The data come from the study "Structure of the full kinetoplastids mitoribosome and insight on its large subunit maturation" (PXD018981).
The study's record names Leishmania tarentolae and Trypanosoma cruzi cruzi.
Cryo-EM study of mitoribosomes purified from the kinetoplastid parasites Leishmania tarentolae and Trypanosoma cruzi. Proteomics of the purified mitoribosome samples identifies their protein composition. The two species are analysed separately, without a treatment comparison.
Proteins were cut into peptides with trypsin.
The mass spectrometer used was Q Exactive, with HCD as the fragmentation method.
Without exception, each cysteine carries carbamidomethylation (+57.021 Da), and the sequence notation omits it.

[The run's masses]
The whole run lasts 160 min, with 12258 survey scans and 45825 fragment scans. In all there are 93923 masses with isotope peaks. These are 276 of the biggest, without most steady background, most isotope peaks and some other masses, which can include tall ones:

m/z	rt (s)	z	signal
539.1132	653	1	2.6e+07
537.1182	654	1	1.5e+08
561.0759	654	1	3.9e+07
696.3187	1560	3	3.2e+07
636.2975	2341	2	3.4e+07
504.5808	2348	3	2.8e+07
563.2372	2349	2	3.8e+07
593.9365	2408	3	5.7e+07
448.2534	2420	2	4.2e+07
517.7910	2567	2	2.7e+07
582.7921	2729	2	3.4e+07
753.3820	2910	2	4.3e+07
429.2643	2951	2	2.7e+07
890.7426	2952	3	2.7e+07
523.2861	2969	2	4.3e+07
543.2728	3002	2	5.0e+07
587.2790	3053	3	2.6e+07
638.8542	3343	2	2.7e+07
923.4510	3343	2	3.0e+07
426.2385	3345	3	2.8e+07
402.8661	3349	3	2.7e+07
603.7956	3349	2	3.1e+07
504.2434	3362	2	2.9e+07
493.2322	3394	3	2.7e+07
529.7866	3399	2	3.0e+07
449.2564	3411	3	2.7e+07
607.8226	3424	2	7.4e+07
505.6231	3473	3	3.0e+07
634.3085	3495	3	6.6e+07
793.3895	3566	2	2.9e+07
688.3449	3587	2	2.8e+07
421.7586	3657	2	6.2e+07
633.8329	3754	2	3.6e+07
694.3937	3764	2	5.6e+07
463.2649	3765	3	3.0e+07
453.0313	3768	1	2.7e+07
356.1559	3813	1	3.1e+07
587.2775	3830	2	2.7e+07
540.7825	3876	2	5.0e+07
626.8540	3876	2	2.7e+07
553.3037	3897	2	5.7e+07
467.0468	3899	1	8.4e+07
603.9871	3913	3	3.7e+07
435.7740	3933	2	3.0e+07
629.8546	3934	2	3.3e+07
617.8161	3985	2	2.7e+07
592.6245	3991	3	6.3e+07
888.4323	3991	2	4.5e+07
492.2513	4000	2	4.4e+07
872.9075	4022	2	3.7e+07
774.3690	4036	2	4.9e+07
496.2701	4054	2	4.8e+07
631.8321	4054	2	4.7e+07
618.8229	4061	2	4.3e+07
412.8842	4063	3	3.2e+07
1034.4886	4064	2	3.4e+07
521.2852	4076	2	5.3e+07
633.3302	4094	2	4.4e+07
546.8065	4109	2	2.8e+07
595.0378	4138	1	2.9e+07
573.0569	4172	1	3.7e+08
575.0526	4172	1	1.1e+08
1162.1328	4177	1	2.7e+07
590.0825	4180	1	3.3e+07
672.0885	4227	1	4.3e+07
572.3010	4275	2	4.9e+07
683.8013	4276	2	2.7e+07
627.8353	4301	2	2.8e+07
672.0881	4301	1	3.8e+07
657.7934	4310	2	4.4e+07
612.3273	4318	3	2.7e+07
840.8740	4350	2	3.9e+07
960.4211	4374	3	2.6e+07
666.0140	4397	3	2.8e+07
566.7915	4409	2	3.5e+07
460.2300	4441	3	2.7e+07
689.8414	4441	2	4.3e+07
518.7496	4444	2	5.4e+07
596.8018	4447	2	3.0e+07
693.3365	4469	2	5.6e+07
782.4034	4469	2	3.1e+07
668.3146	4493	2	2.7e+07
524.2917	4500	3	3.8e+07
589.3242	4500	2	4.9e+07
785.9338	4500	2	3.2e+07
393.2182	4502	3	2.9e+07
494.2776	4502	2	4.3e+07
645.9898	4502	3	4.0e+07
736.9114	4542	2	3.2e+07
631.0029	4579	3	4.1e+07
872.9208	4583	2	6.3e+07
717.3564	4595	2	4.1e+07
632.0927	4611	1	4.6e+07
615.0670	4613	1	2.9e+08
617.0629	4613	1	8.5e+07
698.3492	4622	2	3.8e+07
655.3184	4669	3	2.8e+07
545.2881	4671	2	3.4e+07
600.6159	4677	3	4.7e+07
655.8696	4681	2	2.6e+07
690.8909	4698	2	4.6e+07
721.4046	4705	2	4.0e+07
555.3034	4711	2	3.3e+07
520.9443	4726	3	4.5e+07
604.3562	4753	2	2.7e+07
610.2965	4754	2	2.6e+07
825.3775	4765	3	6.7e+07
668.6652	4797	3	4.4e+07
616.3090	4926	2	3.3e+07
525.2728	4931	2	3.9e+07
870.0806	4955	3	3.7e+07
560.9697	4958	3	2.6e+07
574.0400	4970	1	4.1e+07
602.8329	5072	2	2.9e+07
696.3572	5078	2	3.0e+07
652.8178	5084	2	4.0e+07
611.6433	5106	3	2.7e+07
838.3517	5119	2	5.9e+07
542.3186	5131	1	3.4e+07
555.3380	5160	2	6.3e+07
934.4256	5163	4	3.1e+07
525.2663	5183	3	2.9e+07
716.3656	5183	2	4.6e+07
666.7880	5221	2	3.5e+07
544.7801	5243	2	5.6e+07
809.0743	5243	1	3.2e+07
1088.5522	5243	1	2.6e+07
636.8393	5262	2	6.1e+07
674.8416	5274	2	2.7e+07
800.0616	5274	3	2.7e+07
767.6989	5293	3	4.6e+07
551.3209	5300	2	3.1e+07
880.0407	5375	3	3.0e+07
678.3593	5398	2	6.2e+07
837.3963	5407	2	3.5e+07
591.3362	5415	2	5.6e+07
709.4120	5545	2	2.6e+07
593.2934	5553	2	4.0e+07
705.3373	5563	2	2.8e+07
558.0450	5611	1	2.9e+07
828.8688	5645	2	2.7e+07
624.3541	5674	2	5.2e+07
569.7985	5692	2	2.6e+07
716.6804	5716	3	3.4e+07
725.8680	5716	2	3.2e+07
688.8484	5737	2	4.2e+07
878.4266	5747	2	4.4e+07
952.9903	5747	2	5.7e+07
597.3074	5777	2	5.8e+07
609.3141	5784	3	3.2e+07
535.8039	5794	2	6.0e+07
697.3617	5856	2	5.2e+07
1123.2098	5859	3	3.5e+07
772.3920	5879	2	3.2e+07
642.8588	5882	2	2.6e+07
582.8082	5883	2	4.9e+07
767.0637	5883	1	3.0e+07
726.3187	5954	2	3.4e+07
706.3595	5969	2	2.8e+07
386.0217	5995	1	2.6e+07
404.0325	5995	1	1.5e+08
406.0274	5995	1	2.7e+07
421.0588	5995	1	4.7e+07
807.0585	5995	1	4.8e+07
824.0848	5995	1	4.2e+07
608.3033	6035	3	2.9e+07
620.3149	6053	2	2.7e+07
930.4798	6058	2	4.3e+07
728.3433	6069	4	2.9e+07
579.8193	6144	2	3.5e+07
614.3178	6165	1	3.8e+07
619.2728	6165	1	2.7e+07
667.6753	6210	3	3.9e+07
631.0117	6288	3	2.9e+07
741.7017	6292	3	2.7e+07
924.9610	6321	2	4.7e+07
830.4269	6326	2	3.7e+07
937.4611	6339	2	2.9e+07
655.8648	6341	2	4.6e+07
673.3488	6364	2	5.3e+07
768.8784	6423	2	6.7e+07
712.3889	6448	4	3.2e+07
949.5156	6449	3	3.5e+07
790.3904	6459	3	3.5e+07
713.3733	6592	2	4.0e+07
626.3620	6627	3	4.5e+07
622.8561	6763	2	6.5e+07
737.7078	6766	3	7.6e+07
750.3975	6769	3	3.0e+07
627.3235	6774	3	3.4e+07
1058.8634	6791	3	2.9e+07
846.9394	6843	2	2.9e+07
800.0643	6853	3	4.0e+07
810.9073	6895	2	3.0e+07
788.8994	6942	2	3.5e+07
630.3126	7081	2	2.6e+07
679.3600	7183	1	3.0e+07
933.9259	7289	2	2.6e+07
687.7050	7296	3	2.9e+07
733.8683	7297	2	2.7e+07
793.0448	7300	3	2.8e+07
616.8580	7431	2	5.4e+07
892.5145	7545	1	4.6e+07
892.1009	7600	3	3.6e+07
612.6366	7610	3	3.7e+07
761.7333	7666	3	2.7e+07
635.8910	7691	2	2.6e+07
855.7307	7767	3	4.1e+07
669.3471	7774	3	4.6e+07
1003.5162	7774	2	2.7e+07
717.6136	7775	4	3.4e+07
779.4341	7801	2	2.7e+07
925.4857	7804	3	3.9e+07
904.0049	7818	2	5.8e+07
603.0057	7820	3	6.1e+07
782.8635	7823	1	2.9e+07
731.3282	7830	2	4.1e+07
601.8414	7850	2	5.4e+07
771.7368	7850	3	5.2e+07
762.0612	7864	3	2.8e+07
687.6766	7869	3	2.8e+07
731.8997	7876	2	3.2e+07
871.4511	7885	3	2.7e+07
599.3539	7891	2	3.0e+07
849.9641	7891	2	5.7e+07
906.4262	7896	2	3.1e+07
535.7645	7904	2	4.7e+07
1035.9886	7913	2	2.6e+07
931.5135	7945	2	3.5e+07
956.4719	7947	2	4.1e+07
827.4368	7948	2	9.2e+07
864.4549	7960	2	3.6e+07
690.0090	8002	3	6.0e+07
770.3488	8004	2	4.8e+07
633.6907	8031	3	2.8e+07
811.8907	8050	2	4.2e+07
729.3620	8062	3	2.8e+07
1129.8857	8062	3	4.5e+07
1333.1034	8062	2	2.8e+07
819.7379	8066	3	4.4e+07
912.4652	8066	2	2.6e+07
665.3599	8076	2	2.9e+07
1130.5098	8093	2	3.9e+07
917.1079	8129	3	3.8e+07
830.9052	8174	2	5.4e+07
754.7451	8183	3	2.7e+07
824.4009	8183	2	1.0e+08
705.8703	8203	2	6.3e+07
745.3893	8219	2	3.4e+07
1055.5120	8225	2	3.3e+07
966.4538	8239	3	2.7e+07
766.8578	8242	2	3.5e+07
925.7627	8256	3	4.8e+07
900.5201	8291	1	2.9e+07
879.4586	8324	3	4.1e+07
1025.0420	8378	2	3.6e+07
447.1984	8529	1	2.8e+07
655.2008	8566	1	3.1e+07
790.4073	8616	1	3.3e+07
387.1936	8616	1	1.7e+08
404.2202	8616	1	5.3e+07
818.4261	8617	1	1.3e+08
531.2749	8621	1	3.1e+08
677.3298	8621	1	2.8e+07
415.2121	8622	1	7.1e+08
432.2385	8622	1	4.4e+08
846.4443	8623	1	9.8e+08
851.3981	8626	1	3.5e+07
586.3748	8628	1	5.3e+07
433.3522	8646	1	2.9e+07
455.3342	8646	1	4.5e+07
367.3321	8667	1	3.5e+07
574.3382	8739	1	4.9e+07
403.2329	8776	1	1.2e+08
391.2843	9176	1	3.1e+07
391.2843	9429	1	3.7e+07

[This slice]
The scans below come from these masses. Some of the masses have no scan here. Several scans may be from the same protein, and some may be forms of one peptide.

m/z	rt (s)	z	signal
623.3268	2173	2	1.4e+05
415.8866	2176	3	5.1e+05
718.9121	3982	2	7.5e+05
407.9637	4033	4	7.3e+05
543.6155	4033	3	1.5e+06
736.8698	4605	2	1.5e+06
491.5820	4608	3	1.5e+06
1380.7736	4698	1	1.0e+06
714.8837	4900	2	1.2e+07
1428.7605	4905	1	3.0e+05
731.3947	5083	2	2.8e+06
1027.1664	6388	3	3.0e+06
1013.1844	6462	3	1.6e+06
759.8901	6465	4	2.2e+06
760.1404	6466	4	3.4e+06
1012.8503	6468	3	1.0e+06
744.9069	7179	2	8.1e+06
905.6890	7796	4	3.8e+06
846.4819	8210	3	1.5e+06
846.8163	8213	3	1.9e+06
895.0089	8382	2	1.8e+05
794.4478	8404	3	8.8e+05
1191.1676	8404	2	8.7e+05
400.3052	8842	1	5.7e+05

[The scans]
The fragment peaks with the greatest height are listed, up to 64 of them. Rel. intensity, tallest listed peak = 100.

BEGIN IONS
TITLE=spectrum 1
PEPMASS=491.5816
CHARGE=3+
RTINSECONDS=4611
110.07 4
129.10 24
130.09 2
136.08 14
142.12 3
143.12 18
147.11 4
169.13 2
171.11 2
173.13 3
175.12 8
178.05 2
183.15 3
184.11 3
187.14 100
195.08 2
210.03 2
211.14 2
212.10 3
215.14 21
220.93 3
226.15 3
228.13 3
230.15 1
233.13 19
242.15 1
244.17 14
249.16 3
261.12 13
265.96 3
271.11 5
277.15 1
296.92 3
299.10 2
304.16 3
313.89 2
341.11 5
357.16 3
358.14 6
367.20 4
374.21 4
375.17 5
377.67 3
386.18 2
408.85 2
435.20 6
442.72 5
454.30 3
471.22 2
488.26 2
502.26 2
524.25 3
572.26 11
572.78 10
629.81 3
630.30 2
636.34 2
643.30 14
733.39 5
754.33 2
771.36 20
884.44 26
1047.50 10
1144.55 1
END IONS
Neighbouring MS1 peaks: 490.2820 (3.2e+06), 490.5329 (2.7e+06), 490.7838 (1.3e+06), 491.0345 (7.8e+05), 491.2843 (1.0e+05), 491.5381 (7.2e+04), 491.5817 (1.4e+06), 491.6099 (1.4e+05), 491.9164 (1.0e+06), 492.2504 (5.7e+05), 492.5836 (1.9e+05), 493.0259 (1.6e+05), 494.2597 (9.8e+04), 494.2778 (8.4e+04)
Peak annotations:
175.12 y1 +R
304.16 y2 +E
435.20 y3 +M
572.26 y4 +H
643.30 y5 +A
771.36 y6 +Q
386.18 y6++
884.44 y7 +L
442.72 y7++
1047.50 y8 +Y
524.25 y8++
1144.55 y9 +P
572.78 y9++
629.81 y10++ +N
215.14 b2 +TL
754.33 y6-NH3
377.67 y6-NH3++
187.14 a2
184.11 int NP-CO
212.10 int NP
228.13 int LN
233.13 int PY-CO
242.15 int LQ
249.16 int YL-CO
261.12 int PY
277.15 int YL
374.21 int PYL
375.17 int NPY
502.26 int PYLQ
110.07 imm(H)
136.08 imm(Y)
Candidate: TLNPYLQAHMER - firm, 99%
Source protein: CCHC-type domain-containing protein (LtaPh_3328900, A0A640KSM6)

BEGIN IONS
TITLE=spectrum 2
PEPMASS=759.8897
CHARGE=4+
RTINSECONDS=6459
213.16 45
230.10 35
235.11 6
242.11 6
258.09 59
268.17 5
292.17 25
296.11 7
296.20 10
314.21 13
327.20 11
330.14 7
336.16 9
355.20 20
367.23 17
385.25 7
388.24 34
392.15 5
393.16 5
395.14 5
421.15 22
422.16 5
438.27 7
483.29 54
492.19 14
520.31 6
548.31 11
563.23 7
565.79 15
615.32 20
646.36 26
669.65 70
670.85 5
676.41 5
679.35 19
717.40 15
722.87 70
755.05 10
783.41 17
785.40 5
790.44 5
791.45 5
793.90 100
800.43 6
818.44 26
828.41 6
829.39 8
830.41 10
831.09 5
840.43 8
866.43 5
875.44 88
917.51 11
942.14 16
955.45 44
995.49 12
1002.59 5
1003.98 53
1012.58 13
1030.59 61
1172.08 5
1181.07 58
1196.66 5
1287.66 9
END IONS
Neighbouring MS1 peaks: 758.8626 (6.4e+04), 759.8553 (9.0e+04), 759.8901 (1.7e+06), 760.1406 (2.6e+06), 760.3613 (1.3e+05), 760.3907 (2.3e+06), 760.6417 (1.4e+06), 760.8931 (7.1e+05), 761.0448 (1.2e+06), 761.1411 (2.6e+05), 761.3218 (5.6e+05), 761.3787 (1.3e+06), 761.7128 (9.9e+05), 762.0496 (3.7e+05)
Peak annotations:
388.24 y3 +GRR
565.79 y12++
615.32 y13++ +V
679.35 y14++ +Q
722.87 y15++ +S
793.90 y17++ +AA
875.44 y18++ +Y
955.45 y19++ +C
1003.98 y20++ +P
669.65 y20+++
1181.07 y24++
830.41 y25+++ +K
942.14 y28+++ +TAY
213.16 b2 +VL
314.21 b3 +T
385.25 b4 +A
548.31 b5 +Y
676.41 b6 +K
917.51 b9 +PSG
1030.59 b10 +L
840.43 b16++
828.41 y9-H2O
829.39 y9-NH3
866.43 y18-H2O++
1172.08 y24-H2O++
296.20 b3-H2O
367.23 b4-H2O
1012.58 b10-H2O
520.31 a5
1002.59 a10
230.10 int PC-CO
235.11 int AY
242.11 int PSG
258.09 int PC
268.17 int GLP
292.17 int YK
336.16 int TAY
355.20 int PSGL
395.14 int CYA
421.15 int PCY
492.19 int PCYA
563.23 int PCYAA
Candidate: VLTAYKPSGLPCYAASQVNAVAASGGDGRR - firm, 99%
Source protein: CCHC-type domain-containing protein (LtaPh_3328900, A0A640KSM6)

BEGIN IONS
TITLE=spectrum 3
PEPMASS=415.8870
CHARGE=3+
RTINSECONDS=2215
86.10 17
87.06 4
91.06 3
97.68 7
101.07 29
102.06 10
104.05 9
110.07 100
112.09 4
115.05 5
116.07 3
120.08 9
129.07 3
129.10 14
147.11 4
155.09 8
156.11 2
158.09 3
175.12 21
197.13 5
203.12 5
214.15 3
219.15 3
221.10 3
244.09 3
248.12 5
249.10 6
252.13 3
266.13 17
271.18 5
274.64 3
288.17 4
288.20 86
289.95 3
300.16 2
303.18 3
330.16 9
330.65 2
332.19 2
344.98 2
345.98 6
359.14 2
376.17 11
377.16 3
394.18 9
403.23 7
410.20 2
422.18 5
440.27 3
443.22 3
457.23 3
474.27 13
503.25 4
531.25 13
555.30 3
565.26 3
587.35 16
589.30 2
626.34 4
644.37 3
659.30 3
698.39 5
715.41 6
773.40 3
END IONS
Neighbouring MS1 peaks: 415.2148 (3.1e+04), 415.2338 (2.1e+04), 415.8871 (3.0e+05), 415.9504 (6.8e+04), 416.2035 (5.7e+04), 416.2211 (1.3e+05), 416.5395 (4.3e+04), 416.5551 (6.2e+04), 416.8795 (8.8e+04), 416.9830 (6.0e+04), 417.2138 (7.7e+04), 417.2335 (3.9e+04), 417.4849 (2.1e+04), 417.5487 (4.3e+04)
Peak annotations:
175.12 y1 +R
288.20 y2 +L
403.23 y3 +D
474.27 y4 +A
587.35 y5 +L
715.41 y6 +Q
266.13 b2 +HQ
394.18 b3 +Q
531.25 b4 +H
659.30 b5 +Q
330.16 b5++
158.09 y1-NH3
271.18 y2-NH3
698.39 y6-NH3
248.12 b2-H2O
249.10 b2-NH3
376.17 b3-H2O
377.16 b3-NH3
503.25 a4
300.16 int LAD
86.10 imm(L/I)
101.07 imm(Q)
110.07 imm(H)
112.09 imm(R-NH3)
Candidate: HQQHQLADLR - firm, 99%
Source protein: CCHC-type domain-containing protein (LtaPh_3328900, A0A640KSM6)

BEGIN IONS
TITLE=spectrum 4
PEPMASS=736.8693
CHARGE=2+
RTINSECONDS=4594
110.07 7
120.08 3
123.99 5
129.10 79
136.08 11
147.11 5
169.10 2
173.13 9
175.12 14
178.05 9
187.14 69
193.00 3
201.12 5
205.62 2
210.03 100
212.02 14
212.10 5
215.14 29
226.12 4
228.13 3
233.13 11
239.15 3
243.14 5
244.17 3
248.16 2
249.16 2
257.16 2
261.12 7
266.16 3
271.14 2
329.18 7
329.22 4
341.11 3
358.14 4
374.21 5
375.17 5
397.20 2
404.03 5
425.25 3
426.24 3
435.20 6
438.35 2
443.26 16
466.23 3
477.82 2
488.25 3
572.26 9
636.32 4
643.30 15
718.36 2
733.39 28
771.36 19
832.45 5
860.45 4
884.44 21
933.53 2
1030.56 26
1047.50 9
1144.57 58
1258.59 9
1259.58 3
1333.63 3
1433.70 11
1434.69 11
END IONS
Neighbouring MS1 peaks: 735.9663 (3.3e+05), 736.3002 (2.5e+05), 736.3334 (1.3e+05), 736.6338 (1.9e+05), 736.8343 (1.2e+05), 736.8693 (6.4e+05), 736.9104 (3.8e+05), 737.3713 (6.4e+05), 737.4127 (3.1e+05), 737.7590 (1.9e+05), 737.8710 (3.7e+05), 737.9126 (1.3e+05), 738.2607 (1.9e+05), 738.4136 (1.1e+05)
Same neutral mass as scan 1, at another charge and at about the same time. Shared peaks include scan 1's y1, y3, y4, y5, y6, y7, y8 and y9.
Peak annotations:
175.12 y1 +R
435.20 y3 +ME
572.26 y4 +H
643.30 y5 +A
771.36 y6 +Q
884.44 y7 +L
1047.50 y8 +Y
1144.57 y9 +P
1258.59 y10 +N
215.14 b2 +TL
329.18 b3 +N
426.24 b4 +P
187.14 a2
374.21 int PYL
375.17 int NPY
488.25 int LNPY
110.07 imm(H)
136.08 imm(Y)
Candidate: TLNPYLQAHMER - firm, 99%
Source protein: CCHC-type domain-containing protein (LtaPh_3328900, A0A640KSM6)
Likely co-fragmented peptide: SIKNPTVPGLMSTK (2+, m/z 736.91): y1 147.11, b2 201.12, y2 248.16, b3 329.22, b4 443.26, y4 466.23, y7 733.39, y10 1030.56

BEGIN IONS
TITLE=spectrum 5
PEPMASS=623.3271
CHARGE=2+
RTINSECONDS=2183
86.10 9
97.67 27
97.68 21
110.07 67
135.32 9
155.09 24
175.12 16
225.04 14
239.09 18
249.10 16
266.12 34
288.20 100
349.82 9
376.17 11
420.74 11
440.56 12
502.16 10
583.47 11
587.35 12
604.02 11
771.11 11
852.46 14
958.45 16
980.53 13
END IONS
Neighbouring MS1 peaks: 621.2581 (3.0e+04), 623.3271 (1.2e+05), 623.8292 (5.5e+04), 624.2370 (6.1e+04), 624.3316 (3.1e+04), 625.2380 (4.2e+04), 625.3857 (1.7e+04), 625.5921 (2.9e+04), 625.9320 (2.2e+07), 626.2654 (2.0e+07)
Same neutral mass as scan 3, in a different charge state. Shared peaks include that scan's b2, y1, y2 and y5.
Peak annotations:
175.12 y1 +R
288.20 y2 +L
587.35 y5 +LAD
852.46 y7 +HQ
980.53 y8 +Q
266.12 b2 +HQ
958.45 b8
249.10 b2-NH3
376.17 b3-H2O
86.10 imm(L/I)
110.07 imm(H)
Candidate: HQQHQLADLR - firm, 99%
Source protein: CCHC-type domain-containing protein (LtaPh_3328900, A0A640KSM6)

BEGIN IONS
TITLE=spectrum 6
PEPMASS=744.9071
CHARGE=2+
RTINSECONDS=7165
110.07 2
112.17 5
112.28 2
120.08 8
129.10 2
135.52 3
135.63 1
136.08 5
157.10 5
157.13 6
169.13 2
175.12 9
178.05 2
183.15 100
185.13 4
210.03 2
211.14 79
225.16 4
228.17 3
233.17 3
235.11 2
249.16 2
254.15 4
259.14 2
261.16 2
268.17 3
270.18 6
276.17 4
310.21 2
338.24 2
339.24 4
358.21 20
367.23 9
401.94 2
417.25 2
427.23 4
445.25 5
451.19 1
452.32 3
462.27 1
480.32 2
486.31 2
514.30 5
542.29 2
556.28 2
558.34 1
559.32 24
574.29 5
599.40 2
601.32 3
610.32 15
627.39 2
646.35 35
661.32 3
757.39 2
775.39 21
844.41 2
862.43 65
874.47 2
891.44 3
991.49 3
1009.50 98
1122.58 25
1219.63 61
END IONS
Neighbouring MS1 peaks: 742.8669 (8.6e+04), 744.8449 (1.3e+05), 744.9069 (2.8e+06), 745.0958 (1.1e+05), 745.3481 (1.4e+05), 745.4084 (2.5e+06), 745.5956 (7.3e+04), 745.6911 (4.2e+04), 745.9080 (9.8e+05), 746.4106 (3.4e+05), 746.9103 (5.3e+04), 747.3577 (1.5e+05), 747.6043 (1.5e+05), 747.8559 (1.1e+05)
Peak annotations:
175.12 y1 +R
276.17 y2 +T
462.27 y4 +SV
559.32 y5 +P
646.35 y6 +S
775.39 y7 +E
862.43 y8 +S
1009.50 y9 +F
1122.58 y10 +L
1219.63 y11 +P
610.32 y11++
157.10 b2 +VG
270.18 b3 +I
367.23 b4 +P
480.32 b5 +L
627.39 b6 +F
259.14 y2-NH3
358.21 y3-NH3
445.25 y4-NH3
542.29 y5-NH3
757.39 y7-H2O
844.41 y8-H2O
601.32 y11-H2O++
129.10 a2
339.24 a4
452.32 a5
183.15 int IP-CO
211.14 int IP
233.17 int LF-CO
235.11 int FS
261.16 int LF
268.17 int GIP
451.19 int FSES
574.29 int PLFSE
661.32 int PLFSES
120.08 imm(F)
Candidate: VGIPLFSESPSVTR - firm, 99%
Source protein: CCHC-type domain-containing protein (LtaPh_3328900, A0A640KSM6)

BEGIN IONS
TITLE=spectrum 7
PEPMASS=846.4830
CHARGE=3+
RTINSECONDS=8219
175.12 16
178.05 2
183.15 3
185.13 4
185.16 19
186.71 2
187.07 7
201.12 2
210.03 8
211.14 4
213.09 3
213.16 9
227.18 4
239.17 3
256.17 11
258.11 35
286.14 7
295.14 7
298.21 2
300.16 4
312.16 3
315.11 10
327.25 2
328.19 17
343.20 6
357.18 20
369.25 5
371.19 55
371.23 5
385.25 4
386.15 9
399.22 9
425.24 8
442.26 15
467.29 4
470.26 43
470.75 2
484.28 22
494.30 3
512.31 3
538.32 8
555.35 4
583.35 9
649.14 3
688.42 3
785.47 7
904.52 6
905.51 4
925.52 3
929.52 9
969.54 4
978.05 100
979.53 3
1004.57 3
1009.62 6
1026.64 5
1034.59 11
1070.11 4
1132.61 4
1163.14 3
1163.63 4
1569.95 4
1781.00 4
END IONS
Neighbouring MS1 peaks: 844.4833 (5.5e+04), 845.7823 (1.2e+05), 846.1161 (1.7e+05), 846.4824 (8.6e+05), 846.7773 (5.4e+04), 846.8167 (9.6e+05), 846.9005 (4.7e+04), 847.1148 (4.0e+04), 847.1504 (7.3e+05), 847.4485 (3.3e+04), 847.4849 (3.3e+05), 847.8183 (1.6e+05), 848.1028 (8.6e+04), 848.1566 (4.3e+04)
Peak annotations:
175.12 y1 +R
1026.64 y9
1569.95 y14
785.47 y14++
929.52 y17++ +GCA
978.05 y18++ +P
1034.59 y19++ +L
1070.11 y20++ +A
1163.14 y22++ +DA
213.16 b2 +LV
328.19 b3 +D
399.22 b4 +A
470.26 b5 +A
583.35 b6 +L
1009.62 y9-NH3
969.54 y18-NH3++
185.16 a2
442.26 a5
555.35 a6
183.15 int LP-CO
185.13 int AL
187.07 int DA
201.12 int SL
211.14 int LP
227.18 int LL
256.17 int AAL
258.11 int DAA
286.14 int VDA
315.11 int PGC
357.18 int VDAA
371.19 int DAAL
386.15 int PGCA
Candidate: LVDAALPGCAPYVALPVVSSLLRR - good, 90%
Source protein: CCHC-type domain-containing protein (LtaPh_3328900, A0A640KSM6)

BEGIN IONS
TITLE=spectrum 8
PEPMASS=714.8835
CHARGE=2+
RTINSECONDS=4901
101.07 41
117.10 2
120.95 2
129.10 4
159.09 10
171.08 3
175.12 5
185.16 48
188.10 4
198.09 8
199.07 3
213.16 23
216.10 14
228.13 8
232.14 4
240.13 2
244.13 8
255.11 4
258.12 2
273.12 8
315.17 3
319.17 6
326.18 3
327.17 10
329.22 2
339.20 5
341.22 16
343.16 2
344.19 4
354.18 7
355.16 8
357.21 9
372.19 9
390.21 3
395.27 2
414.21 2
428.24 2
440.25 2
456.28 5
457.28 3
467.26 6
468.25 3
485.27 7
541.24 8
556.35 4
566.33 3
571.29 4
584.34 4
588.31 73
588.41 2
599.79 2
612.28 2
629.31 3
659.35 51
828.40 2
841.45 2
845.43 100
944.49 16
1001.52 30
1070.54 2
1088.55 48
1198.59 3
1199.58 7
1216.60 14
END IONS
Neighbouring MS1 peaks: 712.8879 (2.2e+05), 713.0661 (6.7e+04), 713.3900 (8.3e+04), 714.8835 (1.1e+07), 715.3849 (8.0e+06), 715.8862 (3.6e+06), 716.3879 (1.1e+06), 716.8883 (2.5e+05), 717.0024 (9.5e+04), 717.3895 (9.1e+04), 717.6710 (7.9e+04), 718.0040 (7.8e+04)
Peak annotations:
175.12 y1 +R
232.14 y2 +G
319.17 y3 +S
390.21 y4 +A
588.31 y6 +PT
659.35 y7 +A
845.43 y8 +W
944.49 y9 +V
1001.52 y10 +G
1088.55 y11 +S
1216.60 y12 +Q
213.16 b2 +LV
341.22 b3 +Q
485.27 b5 +SG
584.34 b6 +V
841.45 b8 +WA
571.29 y6-NH3
828.40 y8-NH3
414.21 y8-H2O++
1070.54 y11-H2O
1198.59 y12-H2O
1199.58 y12-NH3
467.26 b5-H2O
468.25 b5-NH3
566.33 b6-H2O
185.16 a2
457.28 a5
556.35 a6
188.10 int QS-CO
198.09 int QS-H2O
216.10 int QS
228.13 int VQ
244.13 int SGV
255.11 int QSG-H2O
258.12 int WA
273.12 int QSG
315.17 int VQS
372.19 int VQSG
101.07 imm(Q)
159.09 imm(W)
Candidate: LVQSGVWAPTASGR - firm, 99%
Source protein: CCHC-type domain-containing protein (LtaPh_3328900, A0A640KSM6)

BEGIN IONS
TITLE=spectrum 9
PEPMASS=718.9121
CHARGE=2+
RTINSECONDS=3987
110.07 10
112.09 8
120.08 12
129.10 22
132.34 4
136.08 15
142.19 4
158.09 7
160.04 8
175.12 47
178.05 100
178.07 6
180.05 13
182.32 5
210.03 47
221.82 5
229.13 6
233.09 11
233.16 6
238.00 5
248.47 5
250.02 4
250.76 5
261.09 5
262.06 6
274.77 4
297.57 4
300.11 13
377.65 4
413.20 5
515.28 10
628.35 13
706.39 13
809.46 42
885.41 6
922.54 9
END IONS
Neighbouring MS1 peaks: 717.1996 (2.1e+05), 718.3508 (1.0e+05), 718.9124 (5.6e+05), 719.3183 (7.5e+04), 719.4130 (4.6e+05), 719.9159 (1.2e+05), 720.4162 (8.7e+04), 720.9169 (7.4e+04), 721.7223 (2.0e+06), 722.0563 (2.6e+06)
Peak annotations:
175.12 y1 +R
809.46 y9
922.54 y10 +L
515.28 b4
628.35 b5 +L
158.09 y1-NH3
229.13 y2-NH3
112.09 imm(R-NH3)
Candidate: VVCRLPPGVAAAAR - tentative, 60%; else none of these - tentative, 40%
Source protein: CCHC-type domain-containing protein (LtaPh_3328900, A0A640KSM6), if the peptide is right

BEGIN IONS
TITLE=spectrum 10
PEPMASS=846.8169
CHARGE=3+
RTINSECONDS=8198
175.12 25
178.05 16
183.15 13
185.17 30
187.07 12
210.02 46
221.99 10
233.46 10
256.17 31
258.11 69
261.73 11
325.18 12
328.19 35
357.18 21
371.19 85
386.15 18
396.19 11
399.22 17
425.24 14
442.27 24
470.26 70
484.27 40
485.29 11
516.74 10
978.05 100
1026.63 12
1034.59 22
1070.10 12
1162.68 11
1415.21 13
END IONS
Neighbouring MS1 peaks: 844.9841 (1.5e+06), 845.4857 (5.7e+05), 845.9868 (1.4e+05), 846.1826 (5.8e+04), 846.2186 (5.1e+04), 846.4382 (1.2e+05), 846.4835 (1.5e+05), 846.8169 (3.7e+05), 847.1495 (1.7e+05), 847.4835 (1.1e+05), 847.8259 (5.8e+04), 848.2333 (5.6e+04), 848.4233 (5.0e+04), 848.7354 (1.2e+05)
Peak annotations:
175.12 y1 +R
1026.63 y9
978.05 y18++
1034.59 y19++ +L
1070.10 y20++ +A
328.19 b3 +LVD
399.22 b4 +A
470.26 b5 +A
185.17 a2
442.27 a5
256.17 int AAL
258.11 int DAA
357.18 int VDAA
371.19 int DAAL
386.15 int PGCA
Candidate: LVDAALPGCAPYVALPVVSSLLRR selected as M+1 - good, 90%
Source protein: CCHC-type domain-containing protein (LtaPh_3328900, A0A640KSM6)

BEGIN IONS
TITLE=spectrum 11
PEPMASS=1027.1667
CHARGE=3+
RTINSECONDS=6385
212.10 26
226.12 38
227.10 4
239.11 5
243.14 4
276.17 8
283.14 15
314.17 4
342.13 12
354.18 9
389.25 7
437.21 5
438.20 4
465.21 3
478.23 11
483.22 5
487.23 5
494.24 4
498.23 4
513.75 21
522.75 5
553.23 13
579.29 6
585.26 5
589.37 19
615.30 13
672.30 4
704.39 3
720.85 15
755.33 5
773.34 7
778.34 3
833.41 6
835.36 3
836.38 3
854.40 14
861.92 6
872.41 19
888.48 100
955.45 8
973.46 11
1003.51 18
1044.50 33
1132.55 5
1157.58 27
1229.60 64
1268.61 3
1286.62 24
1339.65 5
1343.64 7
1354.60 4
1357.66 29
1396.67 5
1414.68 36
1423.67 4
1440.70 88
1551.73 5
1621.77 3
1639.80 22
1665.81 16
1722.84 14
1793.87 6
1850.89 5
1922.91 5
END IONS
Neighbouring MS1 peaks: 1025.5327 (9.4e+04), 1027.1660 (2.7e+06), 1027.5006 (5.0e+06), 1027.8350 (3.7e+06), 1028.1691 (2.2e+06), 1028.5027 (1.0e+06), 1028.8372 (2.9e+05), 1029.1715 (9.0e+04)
Peak annotations:
276.17 y2 +TR
389.25 y3 +L
589.37 y5 +SL
704.39 y6 +D
888.48 y8 +PS
1003.51 y9 +D
1132.55 y10 +E
1229.60 y11 +P
615.30 y11++
1343.64 y12 +N
1440.70 y13 +P
720.85 y13++
1665.81 y15 +PQ
833.41 y15++
1722.84 y16 +G
861.92 y16++
1793.87 y17 +A
1922.91 y18 +E
239.11 b2 +HT
498.23 b5 +STA
585.26 b6 +S
773.34 b8 +ST
872.41 b9 +V
973.46 b10 +T
487.23 b10++
1044.50 b11 +A
522.75 b11++
1157.58 b12 +I
579.29 b12++
1286.62 b13 +E
1357.66 b14 +A
1414.68 b15 +G
1639.80 b17 +PQ
1850.89 b19 +PN
1423.67 y13-NH3
1551.73 y14-NH3
755.33 b8-H2O
854.40 b9-H2O
955.45 b10-H2O
478.23 b10-H2O++
513.75 b11-H2O++
1268.61 b13-H2O
1339.65 b14-H2O
1396.67 b15-H2O
212.10 int PN
226.12 int PQ
227.10 int PE
283.14 int GPQ
314.17 int AIE
342.13 int PED
354.18 int AGPQ
437.21 int PQPN
438.20 int PNPE
553.23 int PNPED
Candidate: HTSTASSTVTAIEAGPQPNPEDPSDSLLTR - firm, 99%
Source protein: CCHC-type domain-containing protein (LtaPh_3328900, A0A640KSM6)

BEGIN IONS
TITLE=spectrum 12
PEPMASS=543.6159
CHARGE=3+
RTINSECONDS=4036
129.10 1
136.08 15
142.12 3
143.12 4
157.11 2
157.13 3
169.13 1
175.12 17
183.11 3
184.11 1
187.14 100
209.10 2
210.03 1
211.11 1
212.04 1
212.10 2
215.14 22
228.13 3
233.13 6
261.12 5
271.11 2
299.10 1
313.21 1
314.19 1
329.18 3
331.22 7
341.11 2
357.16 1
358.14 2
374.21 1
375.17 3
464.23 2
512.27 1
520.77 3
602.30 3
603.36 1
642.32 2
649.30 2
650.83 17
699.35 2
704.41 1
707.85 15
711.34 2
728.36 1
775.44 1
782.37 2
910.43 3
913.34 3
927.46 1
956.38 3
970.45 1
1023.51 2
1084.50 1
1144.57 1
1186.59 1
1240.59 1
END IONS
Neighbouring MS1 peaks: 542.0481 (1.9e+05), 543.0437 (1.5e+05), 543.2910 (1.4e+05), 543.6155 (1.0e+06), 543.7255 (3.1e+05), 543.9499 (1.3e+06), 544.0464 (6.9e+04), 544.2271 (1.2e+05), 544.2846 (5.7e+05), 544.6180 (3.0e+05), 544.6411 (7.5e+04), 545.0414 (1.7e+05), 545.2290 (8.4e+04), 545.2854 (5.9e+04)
Against scan 4, this peptide measures about 156.10 Da heavier. Shared peaks include scan 4's b2, b3 and y1. Moved by the same mass: that scan's y4 to 728.36 (y5 here), y6 to 927.46 (y7 here).
Peak annotations:
175.12 y1 +R
331.22 y2 +R
728.36 y5 +HME
927.46 y7 +QA
464.23 y7++
520.77 y8++ +L
602.30 y9++ +Y
650.83 y10++ +P
707.85 y11++ +N
215.14 b2 +TL
329.18 b3 +N
157.11 y1-H2O
313.21 y2-H2O
314.19 y2-NH3
711.34 y5-NH3
782.37 y6-NH3
910.43 y7-NH3
1023.51 y8-NH3
642.32 y10-NH3++
699.35 y11-NH3++
187.14 a2
184.11 int NP-CO
209.10 int AH
212.10 int NP
228.13 int LN
233.13 int PY-CO
261.12 int PY
374.21 int PYL
375.17 int NPY
136.08 imm(Y)
Candidate: TLNPYLQAHMERR - firm, 99%
Source protein: CCHC-type domain-containing protein (LtaPh_3328900, A0A640KSM6)

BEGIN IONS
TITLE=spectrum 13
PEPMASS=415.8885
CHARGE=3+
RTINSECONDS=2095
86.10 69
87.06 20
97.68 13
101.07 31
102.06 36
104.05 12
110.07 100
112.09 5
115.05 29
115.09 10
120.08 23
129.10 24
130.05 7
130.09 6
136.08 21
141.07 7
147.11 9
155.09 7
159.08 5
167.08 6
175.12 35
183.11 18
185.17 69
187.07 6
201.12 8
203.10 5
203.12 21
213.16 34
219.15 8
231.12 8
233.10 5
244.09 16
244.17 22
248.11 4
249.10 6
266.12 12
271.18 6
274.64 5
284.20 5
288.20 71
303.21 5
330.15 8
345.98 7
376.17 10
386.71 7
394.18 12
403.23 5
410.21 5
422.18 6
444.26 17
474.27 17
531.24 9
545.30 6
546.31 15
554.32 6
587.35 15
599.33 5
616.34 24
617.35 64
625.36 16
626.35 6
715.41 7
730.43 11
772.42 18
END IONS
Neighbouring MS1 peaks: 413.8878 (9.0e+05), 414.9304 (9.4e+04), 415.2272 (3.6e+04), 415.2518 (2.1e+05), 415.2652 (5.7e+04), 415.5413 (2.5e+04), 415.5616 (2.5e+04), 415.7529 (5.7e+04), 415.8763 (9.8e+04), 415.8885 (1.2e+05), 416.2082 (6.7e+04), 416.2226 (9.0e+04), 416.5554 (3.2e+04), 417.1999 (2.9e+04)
Same neutral mass as scan 5, at another charge. Recurring here: scan 5's b2, y1, y2 and y5.
Peak annotations:
175.12 y1 +R
288.20 y2 +L
403.23 y3 +D
474.27 y4 +A
587.35 y5 +L
715.41 y6 +Q
266.12 b2 +HQ
394.18 b3 +Q
531.24 b4 +H
330.15 b5++ +Q
271.18 y2-NH3
248.11 b2-H2O
249.10 b2-NH3
376.17 b3-H2O
410.21 precursor-NH3+++
86.10 imm(L/I)
101.07 imm(Q)
110.07 imm(H)
112.09 imm(R-NH3)
Candidate: HQQHQLADLR - firm, 99%
Source protein: CCHC-type domain-containing protein (LtaPh_3328900, A0A640KSM6)
Likely co-fragmented peptide: GGEMVFANHKR (3+, m/z 415.88): b2 115.05, b3 244.09, y2 303.21, y4 554.32, y5 625.36, y6 772.42

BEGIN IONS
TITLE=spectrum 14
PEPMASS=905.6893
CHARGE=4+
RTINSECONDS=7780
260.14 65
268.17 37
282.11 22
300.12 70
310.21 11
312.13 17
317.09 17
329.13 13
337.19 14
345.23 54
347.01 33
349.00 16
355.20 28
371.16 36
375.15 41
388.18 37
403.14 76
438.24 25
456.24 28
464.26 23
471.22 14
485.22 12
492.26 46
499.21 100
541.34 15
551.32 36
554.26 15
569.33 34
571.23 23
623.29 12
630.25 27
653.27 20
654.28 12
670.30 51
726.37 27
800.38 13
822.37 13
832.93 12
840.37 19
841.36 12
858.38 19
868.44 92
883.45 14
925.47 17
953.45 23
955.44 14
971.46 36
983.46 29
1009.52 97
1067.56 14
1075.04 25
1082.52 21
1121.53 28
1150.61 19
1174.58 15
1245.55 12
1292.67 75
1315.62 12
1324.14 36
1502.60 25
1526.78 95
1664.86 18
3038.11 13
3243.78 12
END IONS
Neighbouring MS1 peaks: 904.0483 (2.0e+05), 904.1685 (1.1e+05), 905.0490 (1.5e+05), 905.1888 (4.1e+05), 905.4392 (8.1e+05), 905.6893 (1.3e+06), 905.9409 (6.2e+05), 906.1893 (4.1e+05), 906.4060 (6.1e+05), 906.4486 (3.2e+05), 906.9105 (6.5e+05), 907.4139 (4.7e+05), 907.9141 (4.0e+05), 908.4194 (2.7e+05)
Peak annotations:
345.23 y3 +VAR
868.44 y8
983.46 y9 +N[Deamidated]
1082.52 y10 +V
1292.67 y12 +PL
1526.78 y14 +PH
925.47 y17++ +SVH
1009.52 y19++ +PA
1075.04 y20++ +M
1174.58 y22++ +AQ
1324.14 y25++ +PSD
403.14 b4
571.23 b6 +PA
670.30 b7 +V
858.38 b9 +ST
971.46 b10 +L
955.44 b29+++
1315.62 y25-NH3++
653.27 b7-NH3
840.37 b9-H2O
841.36 b9-NH3
953.45 b10-H2O
375.15 a4
268.17 int PAV
282.11 int PSD-H2O
300.12 int PSD
310.21 int PLV
329.13 int CPA
355.20 int PAVS
371.16 int PSDA
456.24 int PAVST
492.26 int PASVH
499.21 int PSDAQ
569.33 int PAVSTL
630.25 int PSDAQM
Candidate: NAGCPAVSTLPSDAQMPASVHPHPLVN[Deamidated]GGFFDVAR selected as M+2 - good, 90%
Source protein: CCHC-type domain-containing protein (LtaPh_3328900, A0A640KSM6)

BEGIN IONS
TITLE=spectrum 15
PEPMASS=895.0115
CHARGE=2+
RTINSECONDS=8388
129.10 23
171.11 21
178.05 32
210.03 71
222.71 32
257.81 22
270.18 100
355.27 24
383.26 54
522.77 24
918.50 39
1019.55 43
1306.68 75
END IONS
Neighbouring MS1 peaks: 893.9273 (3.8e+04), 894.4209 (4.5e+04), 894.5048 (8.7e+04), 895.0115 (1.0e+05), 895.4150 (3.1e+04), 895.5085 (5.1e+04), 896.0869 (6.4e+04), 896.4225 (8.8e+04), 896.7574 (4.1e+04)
Peak annotations:
918.50 y8
1019.55 y9 +T
1306.68 y11 +TW
171.11 b2 +GL
270.18 b3 +V
383.26 b4 +L
355.27 a4
Candidate: GLVLVTWTPSDALFLR selected as M+1 - good, 90%
Source protein: CCHC-type domain-containing protein (LtaPh_3328900, A0A640KSM6)

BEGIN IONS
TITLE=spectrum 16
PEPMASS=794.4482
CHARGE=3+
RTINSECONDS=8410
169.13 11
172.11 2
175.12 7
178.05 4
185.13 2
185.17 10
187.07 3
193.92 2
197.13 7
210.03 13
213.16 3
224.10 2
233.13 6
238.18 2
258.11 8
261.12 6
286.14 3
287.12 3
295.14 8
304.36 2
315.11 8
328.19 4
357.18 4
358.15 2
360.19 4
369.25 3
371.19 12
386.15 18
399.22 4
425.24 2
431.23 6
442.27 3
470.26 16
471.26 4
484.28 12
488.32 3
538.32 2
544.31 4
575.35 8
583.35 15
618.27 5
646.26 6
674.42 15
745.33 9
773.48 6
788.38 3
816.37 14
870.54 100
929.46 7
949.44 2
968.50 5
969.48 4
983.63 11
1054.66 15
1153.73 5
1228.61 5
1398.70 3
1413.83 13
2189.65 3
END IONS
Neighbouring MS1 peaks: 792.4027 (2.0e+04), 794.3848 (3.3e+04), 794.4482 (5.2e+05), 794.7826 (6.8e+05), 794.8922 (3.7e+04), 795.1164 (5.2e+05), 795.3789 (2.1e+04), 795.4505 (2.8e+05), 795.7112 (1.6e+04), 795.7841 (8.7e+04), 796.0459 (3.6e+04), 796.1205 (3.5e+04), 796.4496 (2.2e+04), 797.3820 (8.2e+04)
Against scan 7, the neutral mass is about 156.10 Da lighter. The peaks in common include scan 7's b2, b3, b4, b5, b6 and y1. Shifted by that mass: scan 7's y9 to 870.54 (y8 here), y14 to 1413.83 (y13 here).
Peak annotations:
175.12 y1 +R
488.32 y4 +SLL
575.35 y5 +S
674.42 y6 +V
773.48 y7 +V
870.54 y8 +P
983.63 y9 +L
1054.66 y10 +A
1153.73 y11 +V
1413.83 y13 +PY
213.16 b2 +LV
328.19 b3 +D
399.22 b4 +A
470.26 b5 +A
583.35 b6 +L
968.50 b10
1228.61 b12 +PY
1398.70 b14 +VA
185.17 a2
442.27 a5
169.13 int PV-CO
185.13 int AL
187.07 int DA
197.13 int PV
233.13 int PY-CO
258.11 int DAA
261.12 int PY
286.14 int VDA
315.11 int PGC
357.18 int VDAA
360.19 int PYV
371.19 int DAAL
386.15 int PGCA
431.23 int APYV
544.31 int PYVAL
646.26 int PGCAPY
Candidate: LVDAALPGCAPYVALPVVSSLLR - firm, 99%
Source protein: CCHC-type domain-containing protein (LtaPh_3328900, A0A640KSM6)

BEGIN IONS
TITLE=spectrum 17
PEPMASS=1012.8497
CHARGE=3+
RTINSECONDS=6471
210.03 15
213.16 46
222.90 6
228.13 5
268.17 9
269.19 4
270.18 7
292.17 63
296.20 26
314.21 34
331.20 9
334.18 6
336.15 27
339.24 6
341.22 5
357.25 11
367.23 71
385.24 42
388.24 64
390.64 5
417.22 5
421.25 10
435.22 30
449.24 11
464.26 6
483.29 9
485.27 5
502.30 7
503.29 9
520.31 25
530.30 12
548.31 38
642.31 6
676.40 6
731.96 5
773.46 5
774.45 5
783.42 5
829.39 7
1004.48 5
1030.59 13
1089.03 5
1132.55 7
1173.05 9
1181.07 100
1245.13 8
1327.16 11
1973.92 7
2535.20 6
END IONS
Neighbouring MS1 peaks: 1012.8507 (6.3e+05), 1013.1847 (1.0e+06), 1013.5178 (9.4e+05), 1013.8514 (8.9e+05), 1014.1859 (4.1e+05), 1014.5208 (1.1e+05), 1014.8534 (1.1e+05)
Same neutral mass as scan 2, at another charge and at about the same time. The peaks in common include that scan's b2, b3, b4, b5, b6, b10, y3 and y24++.
Peak annotations:
388.24 y3 +GRR
1089.03 y22++
1132.55 y23++ +S
1181.07 y24++ +P
1245.13 y25++ +K
213.16 b2 +VL
314.21 b3 +T
385.24 b4 +A
548.31 b5 +Y
676.40 b6 +K
773.46 b7 +P
1030.59 b10 +SGL
829.39 y9-NH3
296.20 b3-H2O
367.23 b4-H2O
530.30 b5-H2O
357.25 a4
520.31 a5
228.13 int QV
268.17 int GLP
292.17 int YK
336.15 int TAY
449.24 int LTAY
Candidate: VLTAYKPSGLPCYAASQVNAVAASGGDGRR - good, 90%
Source protein: CCHC-type domain-containing protein (LtaPh_3328900, A0A640KSM6)

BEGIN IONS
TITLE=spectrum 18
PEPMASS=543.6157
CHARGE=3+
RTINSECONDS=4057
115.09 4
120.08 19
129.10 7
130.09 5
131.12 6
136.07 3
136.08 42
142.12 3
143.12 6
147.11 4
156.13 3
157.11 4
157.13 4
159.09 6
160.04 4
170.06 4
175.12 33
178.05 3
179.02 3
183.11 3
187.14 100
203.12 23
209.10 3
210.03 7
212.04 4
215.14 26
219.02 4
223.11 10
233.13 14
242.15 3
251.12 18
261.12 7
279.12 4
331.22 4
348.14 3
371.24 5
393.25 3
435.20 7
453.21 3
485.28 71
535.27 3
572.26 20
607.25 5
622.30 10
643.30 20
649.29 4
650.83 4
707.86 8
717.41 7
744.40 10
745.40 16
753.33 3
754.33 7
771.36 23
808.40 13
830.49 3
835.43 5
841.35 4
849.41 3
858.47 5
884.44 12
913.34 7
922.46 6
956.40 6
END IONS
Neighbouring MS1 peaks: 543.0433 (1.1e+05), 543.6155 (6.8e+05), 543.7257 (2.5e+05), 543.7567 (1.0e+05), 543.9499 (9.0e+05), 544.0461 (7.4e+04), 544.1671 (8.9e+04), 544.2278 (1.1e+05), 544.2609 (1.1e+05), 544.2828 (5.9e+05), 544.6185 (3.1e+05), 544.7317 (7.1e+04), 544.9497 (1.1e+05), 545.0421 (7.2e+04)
Against scan 4, the neutral mass is about 156.10 Da heavier. Shared peaks include scan 4's y1, y3, y4, y5, y6 and y7. Moved by the same mass: that scan's b2 to 371.24 (b3 here), b3 to 485.28 (b4 here).
Peak annotations:
175.12 y1 +R
435.20 y3 +ME
572.26 y4 +H
643.30 y5 +A
771.36 y6 +Q
884.44 y7 +L
371.24 b3 +RTL
485.28 b4 +N
745.40 b6 +PY
157.11 y1-H2O
209.10 y3-H2O++
754.33 y6-NH3
717.41 a6
136.08 imm(Y)
Candidate: RTLNPYLQAHMER - firm, 99%
Source protein: CCHC-type domain-containing protein (LtaPh_3328900, A0A640KSM6)

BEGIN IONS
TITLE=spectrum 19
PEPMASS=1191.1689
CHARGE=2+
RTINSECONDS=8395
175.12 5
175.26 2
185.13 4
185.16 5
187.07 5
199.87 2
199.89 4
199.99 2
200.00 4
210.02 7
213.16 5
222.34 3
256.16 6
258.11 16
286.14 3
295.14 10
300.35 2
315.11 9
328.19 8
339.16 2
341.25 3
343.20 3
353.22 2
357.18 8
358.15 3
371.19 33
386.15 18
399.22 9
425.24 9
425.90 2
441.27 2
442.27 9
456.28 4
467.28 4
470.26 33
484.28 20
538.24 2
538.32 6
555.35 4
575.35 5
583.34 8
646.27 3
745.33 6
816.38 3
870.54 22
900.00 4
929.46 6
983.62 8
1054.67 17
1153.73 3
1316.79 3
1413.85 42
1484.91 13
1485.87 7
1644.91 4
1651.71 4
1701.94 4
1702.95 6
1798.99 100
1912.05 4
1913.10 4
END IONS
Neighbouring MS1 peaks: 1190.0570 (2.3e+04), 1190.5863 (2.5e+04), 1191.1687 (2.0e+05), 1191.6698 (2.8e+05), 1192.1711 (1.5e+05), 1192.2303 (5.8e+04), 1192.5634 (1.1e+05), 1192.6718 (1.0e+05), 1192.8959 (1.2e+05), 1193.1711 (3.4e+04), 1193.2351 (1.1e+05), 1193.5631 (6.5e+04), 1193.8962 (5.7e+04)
Same neutral mass as scan 16, at another charge and at about the same time. The peaks in common include scan 16's b6, y1, y5, y8, y9, y10, y11 and y13.
Peak annotations:
175.12 y1 +R
575.35 y5
870.54 y8 +PVV
983.62 y9 +L
1054.67 y10 +A
1153.73 y11 +V
1316.79 y12 +Y
1413.85 y13 +P
1644.91 y15 +CA
1701.94 y16 +G
1798.99 y17 +P
900.00 y17++
213.16 b2 +LV
328.19 b3 +D
399.22 b4 +A
470.26 b5 +A
583.34 b6 +L
185.16 a2
442.27 a5
555.35 a6
185.13 int AL
187.07 int DA
256.16 int AAL
258.11 int DAA
286.14 int VDA
315.11 int PGC
357.18 int VDAA
371.19 int DAAL
386.15 int PGCA
646.27 int PGCAPY
Candidate: LVDAALPGCAPYVALPVVSSLLR - firm, 99%
Source protein: CCHC-type domain-containing protein (LtaPh_3328900, A0A640KSM6)

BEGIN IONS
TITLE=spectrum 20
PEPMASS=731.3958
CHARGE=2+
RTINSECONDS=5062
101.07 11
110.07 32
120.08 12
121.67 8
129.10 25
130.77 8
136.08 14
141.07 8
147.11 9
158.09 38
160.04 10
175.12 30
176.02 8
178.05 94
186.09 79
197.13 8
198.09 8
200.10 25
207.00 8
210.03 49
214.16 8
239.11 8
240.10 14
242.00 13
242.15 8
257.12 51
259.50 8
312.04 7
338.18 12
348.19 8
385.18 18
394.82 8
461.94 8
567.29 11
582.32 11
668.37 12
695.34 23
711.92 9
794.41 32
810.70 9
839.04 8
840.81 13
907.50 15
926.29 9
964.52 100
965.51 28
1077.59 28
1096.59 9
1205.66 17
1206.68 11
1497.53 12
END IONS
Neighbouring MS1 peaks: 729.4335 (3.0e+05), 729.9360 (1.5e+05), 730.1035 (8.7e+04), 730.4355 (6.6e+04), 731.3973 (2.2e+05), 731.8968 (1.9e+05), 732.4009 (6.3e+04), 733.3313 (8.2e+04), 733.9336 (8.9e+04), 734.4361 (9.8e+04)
Peak annotations:
175.12 y1 +R
338.18 y2 +Y
567.29 y4 +QT
695.34 y5 +Q
794.41 y6 +V
907.50 y7 +L
964.52 y8 +G
1077.59 y9 +L
1205.66 y10 +Q
186.09 b2 +NA
257.12 b3 +A
385.18 b4 +Q
668.37 b7 +LGL
239.11 b3-H2O
240.10 b3-NH3
158.09 a2
200.10 int AQ
214.16 int QL-CO
242.15 int QL
101.07 imm(Q)
136.08 imm(Y)
Candidate: NAAQLGLVQQTYR - firm, 99%
Source protein: CCHC-type domain-containing protein (LtaPh_3328900, A0A640KSM6)

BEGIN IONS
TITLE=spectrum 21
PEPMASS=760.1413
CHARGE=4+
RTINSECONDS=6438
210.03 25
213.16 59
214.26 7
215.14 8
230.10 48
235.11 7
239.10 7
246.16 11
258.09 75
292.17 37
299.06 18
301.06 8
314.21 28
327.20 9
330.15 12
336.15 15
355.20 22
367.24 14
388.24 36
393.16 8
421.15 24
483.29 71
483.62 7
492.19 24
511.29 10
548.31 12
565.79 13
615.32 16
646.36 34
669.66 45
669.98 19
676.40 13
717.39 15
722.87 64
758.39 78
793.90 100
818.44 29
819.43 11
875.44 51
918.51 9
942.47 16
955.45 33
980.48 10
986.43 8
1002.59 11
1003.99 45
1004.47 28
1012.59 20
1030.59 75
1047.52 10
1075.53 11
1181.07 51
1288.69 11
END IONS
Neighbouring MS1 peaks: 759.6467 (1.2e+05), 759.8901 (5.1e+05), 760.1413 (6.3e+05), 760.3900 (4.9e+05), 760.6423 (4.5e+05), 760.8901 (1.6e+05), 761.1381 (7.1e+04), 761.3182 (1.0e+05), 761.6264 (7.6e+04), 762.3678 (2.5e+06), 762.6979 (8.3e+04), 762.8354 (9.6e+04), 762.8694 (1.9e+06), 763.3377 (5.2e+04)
Peak annotations:
388.24 y3 +GRR
565.79 y12++
615.32 y13++ +V
722.87 y15++ +SQ
758.39 y16++ +A
793.90 y17++ +A
875.44 y18++ +Y
955.45 y19++ +C
1003.99 y20++ +P
669.66 y20+++
1181.07 y24++
213.16 b2 +VL
314.21 b3 +T
548.31 b5 +AY
676.40 b6 +K
1030.59 b10
367.24 b4-H2O
1012.59 b10-H2O
215.14 int LT
230.10 int PC-CO
235.11 int AY
258.09 int PC
292.17 int YK
336.15 int TAY
355.20 int PSGL
421.15 int PCY
492.19 int PCYA
Candidate: VLTAYKPSGLPCYAASQVNAVAASGGDGRR selected as M+1 - good, 90%
Source protein: CCHC-type domain-containing protein (LtaPh_3328900, A0A640KSM6)

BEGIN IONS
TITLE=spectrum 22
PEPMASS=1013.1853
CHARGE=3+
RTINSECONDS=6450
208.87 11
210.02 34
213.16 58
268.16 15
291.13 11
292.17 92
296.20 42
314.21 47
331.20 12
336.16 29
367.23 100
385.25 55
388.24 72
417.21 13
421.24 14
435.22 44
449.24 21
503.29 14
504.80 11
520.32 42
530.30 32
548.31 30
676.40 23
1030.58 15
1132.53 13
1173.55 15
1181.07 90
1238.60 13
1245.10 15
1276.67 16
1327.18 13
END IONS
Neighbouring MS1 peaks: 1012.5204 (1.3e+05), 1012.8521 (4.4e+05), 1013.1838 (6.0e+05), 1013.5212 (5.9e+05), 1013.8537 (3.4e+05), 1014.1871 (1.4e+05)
Peak annotations:
388.24 y3 +GRR
1132.53 y23++
1181.07 y24++ +P
1245.10 y25++ +K
213.16 b2 +VL
314.21 b3 +T
385.25 b4 +A
548.31 b5 +Y
676.40 b6 +K
1030.58 b10
296.20 b3-H2O
367.23 b4-H2O
530.30 b5-H2O
520.32 a5
268.16 int GLP
292.17 int YK
336.16 int TAY
449.24 int LTAY
Candidate: VLTAYKPSGLPCYAASQVNAVAASGGDGRR selected as M+1 - good, 90%
Source protein: CCHC-type domain-containing protein (LtaPh_3328900, A0A640KSM6)

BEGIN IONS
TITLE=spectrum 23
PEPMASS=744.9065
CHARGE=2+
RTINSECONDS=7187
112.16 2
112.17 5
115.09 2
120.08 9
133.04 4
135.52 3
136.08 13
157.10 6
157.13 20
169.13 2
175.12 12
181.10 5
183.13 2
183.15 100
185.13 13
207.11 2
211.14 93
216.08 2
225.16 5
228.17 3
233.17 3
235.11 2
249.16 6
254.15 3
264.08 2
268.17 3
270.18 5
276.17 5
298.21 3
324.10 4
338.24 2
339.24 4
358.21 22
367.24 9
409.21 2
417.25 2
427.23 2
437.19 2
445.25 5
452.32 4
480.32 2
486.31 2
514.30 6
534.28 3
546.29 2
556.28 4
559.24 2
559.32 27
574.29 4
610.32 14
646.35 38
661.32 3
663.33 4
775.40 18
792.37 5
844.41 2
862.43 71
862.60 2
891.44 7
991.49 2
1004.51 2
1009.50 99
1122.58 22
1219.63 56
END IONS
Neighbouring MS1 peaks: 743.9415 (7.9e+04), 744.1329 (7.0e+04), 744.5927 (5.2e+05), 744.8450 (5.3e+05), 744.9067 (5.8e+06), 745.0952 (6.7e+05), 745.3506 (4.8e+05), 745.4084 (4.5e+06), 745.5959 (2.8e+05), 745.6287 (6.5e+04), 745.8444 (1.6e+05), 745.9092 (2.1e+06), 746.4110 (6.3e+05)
The same precursor as scan 6 and at about the same time. The peaks in common include scan 6's y5, y6, y7, y8, y9, y10, y11 and y11++.
Peak annotations:
175.12 y1 +R
276.17 y2 +T
559.32 y5 +PSV
646.35 y6 +S
775.40 y7 +E
862.43 y8 +S
1009.50 y9 +F
1122.58 y10 +L
1219.63 y11 +P
610.32 y11++
157.10 b2 +VG
270.18 b3 +I
367.24 b4 +P
480.32 b5 +L
358.21 y3-NH3
445.25 y4-NH3
844.41 y8-H2O
991.49 y9-H2O
339.24 a4
452.32 a5
183.15 int IP-CO
207.11 int FS-CO
211.14 int IP
235.11 int FS
268.17 int GIP
574.29 int PLFSE
661.32 int PLFSES
120.08 imm(F)
Candidate: VGIPLFSESPSVTR - firm, 99%
Source protein: CCHC-type domain-containing protein (LtaPh_3328900, A0A640KSM6)

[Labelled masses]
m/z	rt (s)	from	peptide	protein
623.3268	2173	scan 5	HQQHQLADLR	CCHC-type domain-containing protein (A0A640KSM6)
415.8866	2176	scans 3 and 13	HQQHQLADLR	CCHC-type domain-containing protein (A0A640KSM6)
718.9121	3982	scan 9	VVCRLPPGVAAAAR (uncertain)	CCHC-type domain-containing protein (A0A640KSM6), if the peptide is right
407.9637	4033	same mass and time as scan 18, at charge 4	RTLNPYLQAHMER	CCHC-type domain-containing protein (A0A640KSM6)
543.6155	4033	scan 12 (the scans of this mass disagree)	TLNPYLQAHMERR	CCHC-type domain-containing protein (A0A640KSM6)
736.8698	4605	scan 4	TLNPYLQAHMER	CCHC-type domain-containing protein (A0A640KSM6)
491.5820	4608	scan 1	TLNPYLQAHMER	CCHC-type domain-containing protein (A0A640KSM6)
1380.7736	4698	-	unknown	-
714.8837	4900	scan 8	LVQSGVWAPTASGR	CCHC-type domain-containing protein (A0A640KSM6)
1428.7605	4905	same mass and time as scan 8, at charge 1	LVQSGVWAPTASGR	CCHC-type domain-containing protein (A0A640KSM6)
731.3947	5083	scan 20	NAAQLGLVQQTYR	CCHC-type domain-containing protein (A0A640KSM6)
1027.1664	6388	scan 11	HTSTASSTVTAIEAGPQPNPEDPSDSLLTR	CCHC-type domain-containing protein (A0A640KSM6)
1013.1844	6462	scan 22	VLTAYKPSGLPCYAASQVNAVAASGGDGRR selected as M+1	CCHC-type domain-containing protein (A0A640KSM6)
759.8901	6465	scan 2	VLTAYKPSGLPCYAASQVNAVAASGGDGRR	CCHC-type domain-containing protein (A0A640KSM6)
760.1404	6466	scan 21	VLTAYKPSGLPCYAASQVNAVAASGGDGRR selected as M+1	CCHC-type domain-containing protein (A0A640KSM6)
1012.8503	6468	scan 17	VLTAYKPSGLPCYAASQVNAVAASGGDGRR	CCHC-type domain-containing protein (A0A640KSM6)
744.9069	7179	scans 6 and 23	VGIPLFSESPSVTR	CCHC-type domain-containing protein (A0A640KSM6)
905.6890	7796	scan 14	NAGCPAVSTLPSDAQMPASVHPHPLVN[Deamidated]GGFFDVAR selected as M+2	CCHC-type domain-containing protein (A0A640KSM6)
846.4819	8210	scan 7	LVDAALPGCAPYVALPVVSSLLRR	CCHC-type domain-containing protein (A0A640KSM6)
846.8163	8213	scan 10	LVDAALPGCAPYVALPVVSSLLRR selected as M+1	CCHC-type domain-containing protein (A0A640KSM6)
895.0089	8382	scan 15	GLVLVTWTPSDALFLR selected as M+1	CCHC-type domain-containing protein (A0A640KSM6)
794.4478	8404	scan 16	LVDAALPGCAPYVALPVVSSLLR	CCHC-type domain-containing protein (A0A640KSM6)
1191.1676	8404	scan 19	LVDAALPGCAPYVALPVVSSLLR	CCHC-type domain-containing protein (A0A640KSM6)
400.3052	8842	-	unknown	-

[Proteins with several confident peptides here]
- Scans 1, 2, 3, 4, 5, 6, 7, 8, 10, 11, 12, 13, 14, 15, 16, 17, 18, 19, 20, 21, 22 and 23: 13 peptides of CCHC-type domain-containing protein (LtaPh_3328900, A0A640KSM6). These scans cover residues 69-82, 89-118, 126-179, 199-227 and 265-337 of its 1224 residues. Scan 9 may belong here too.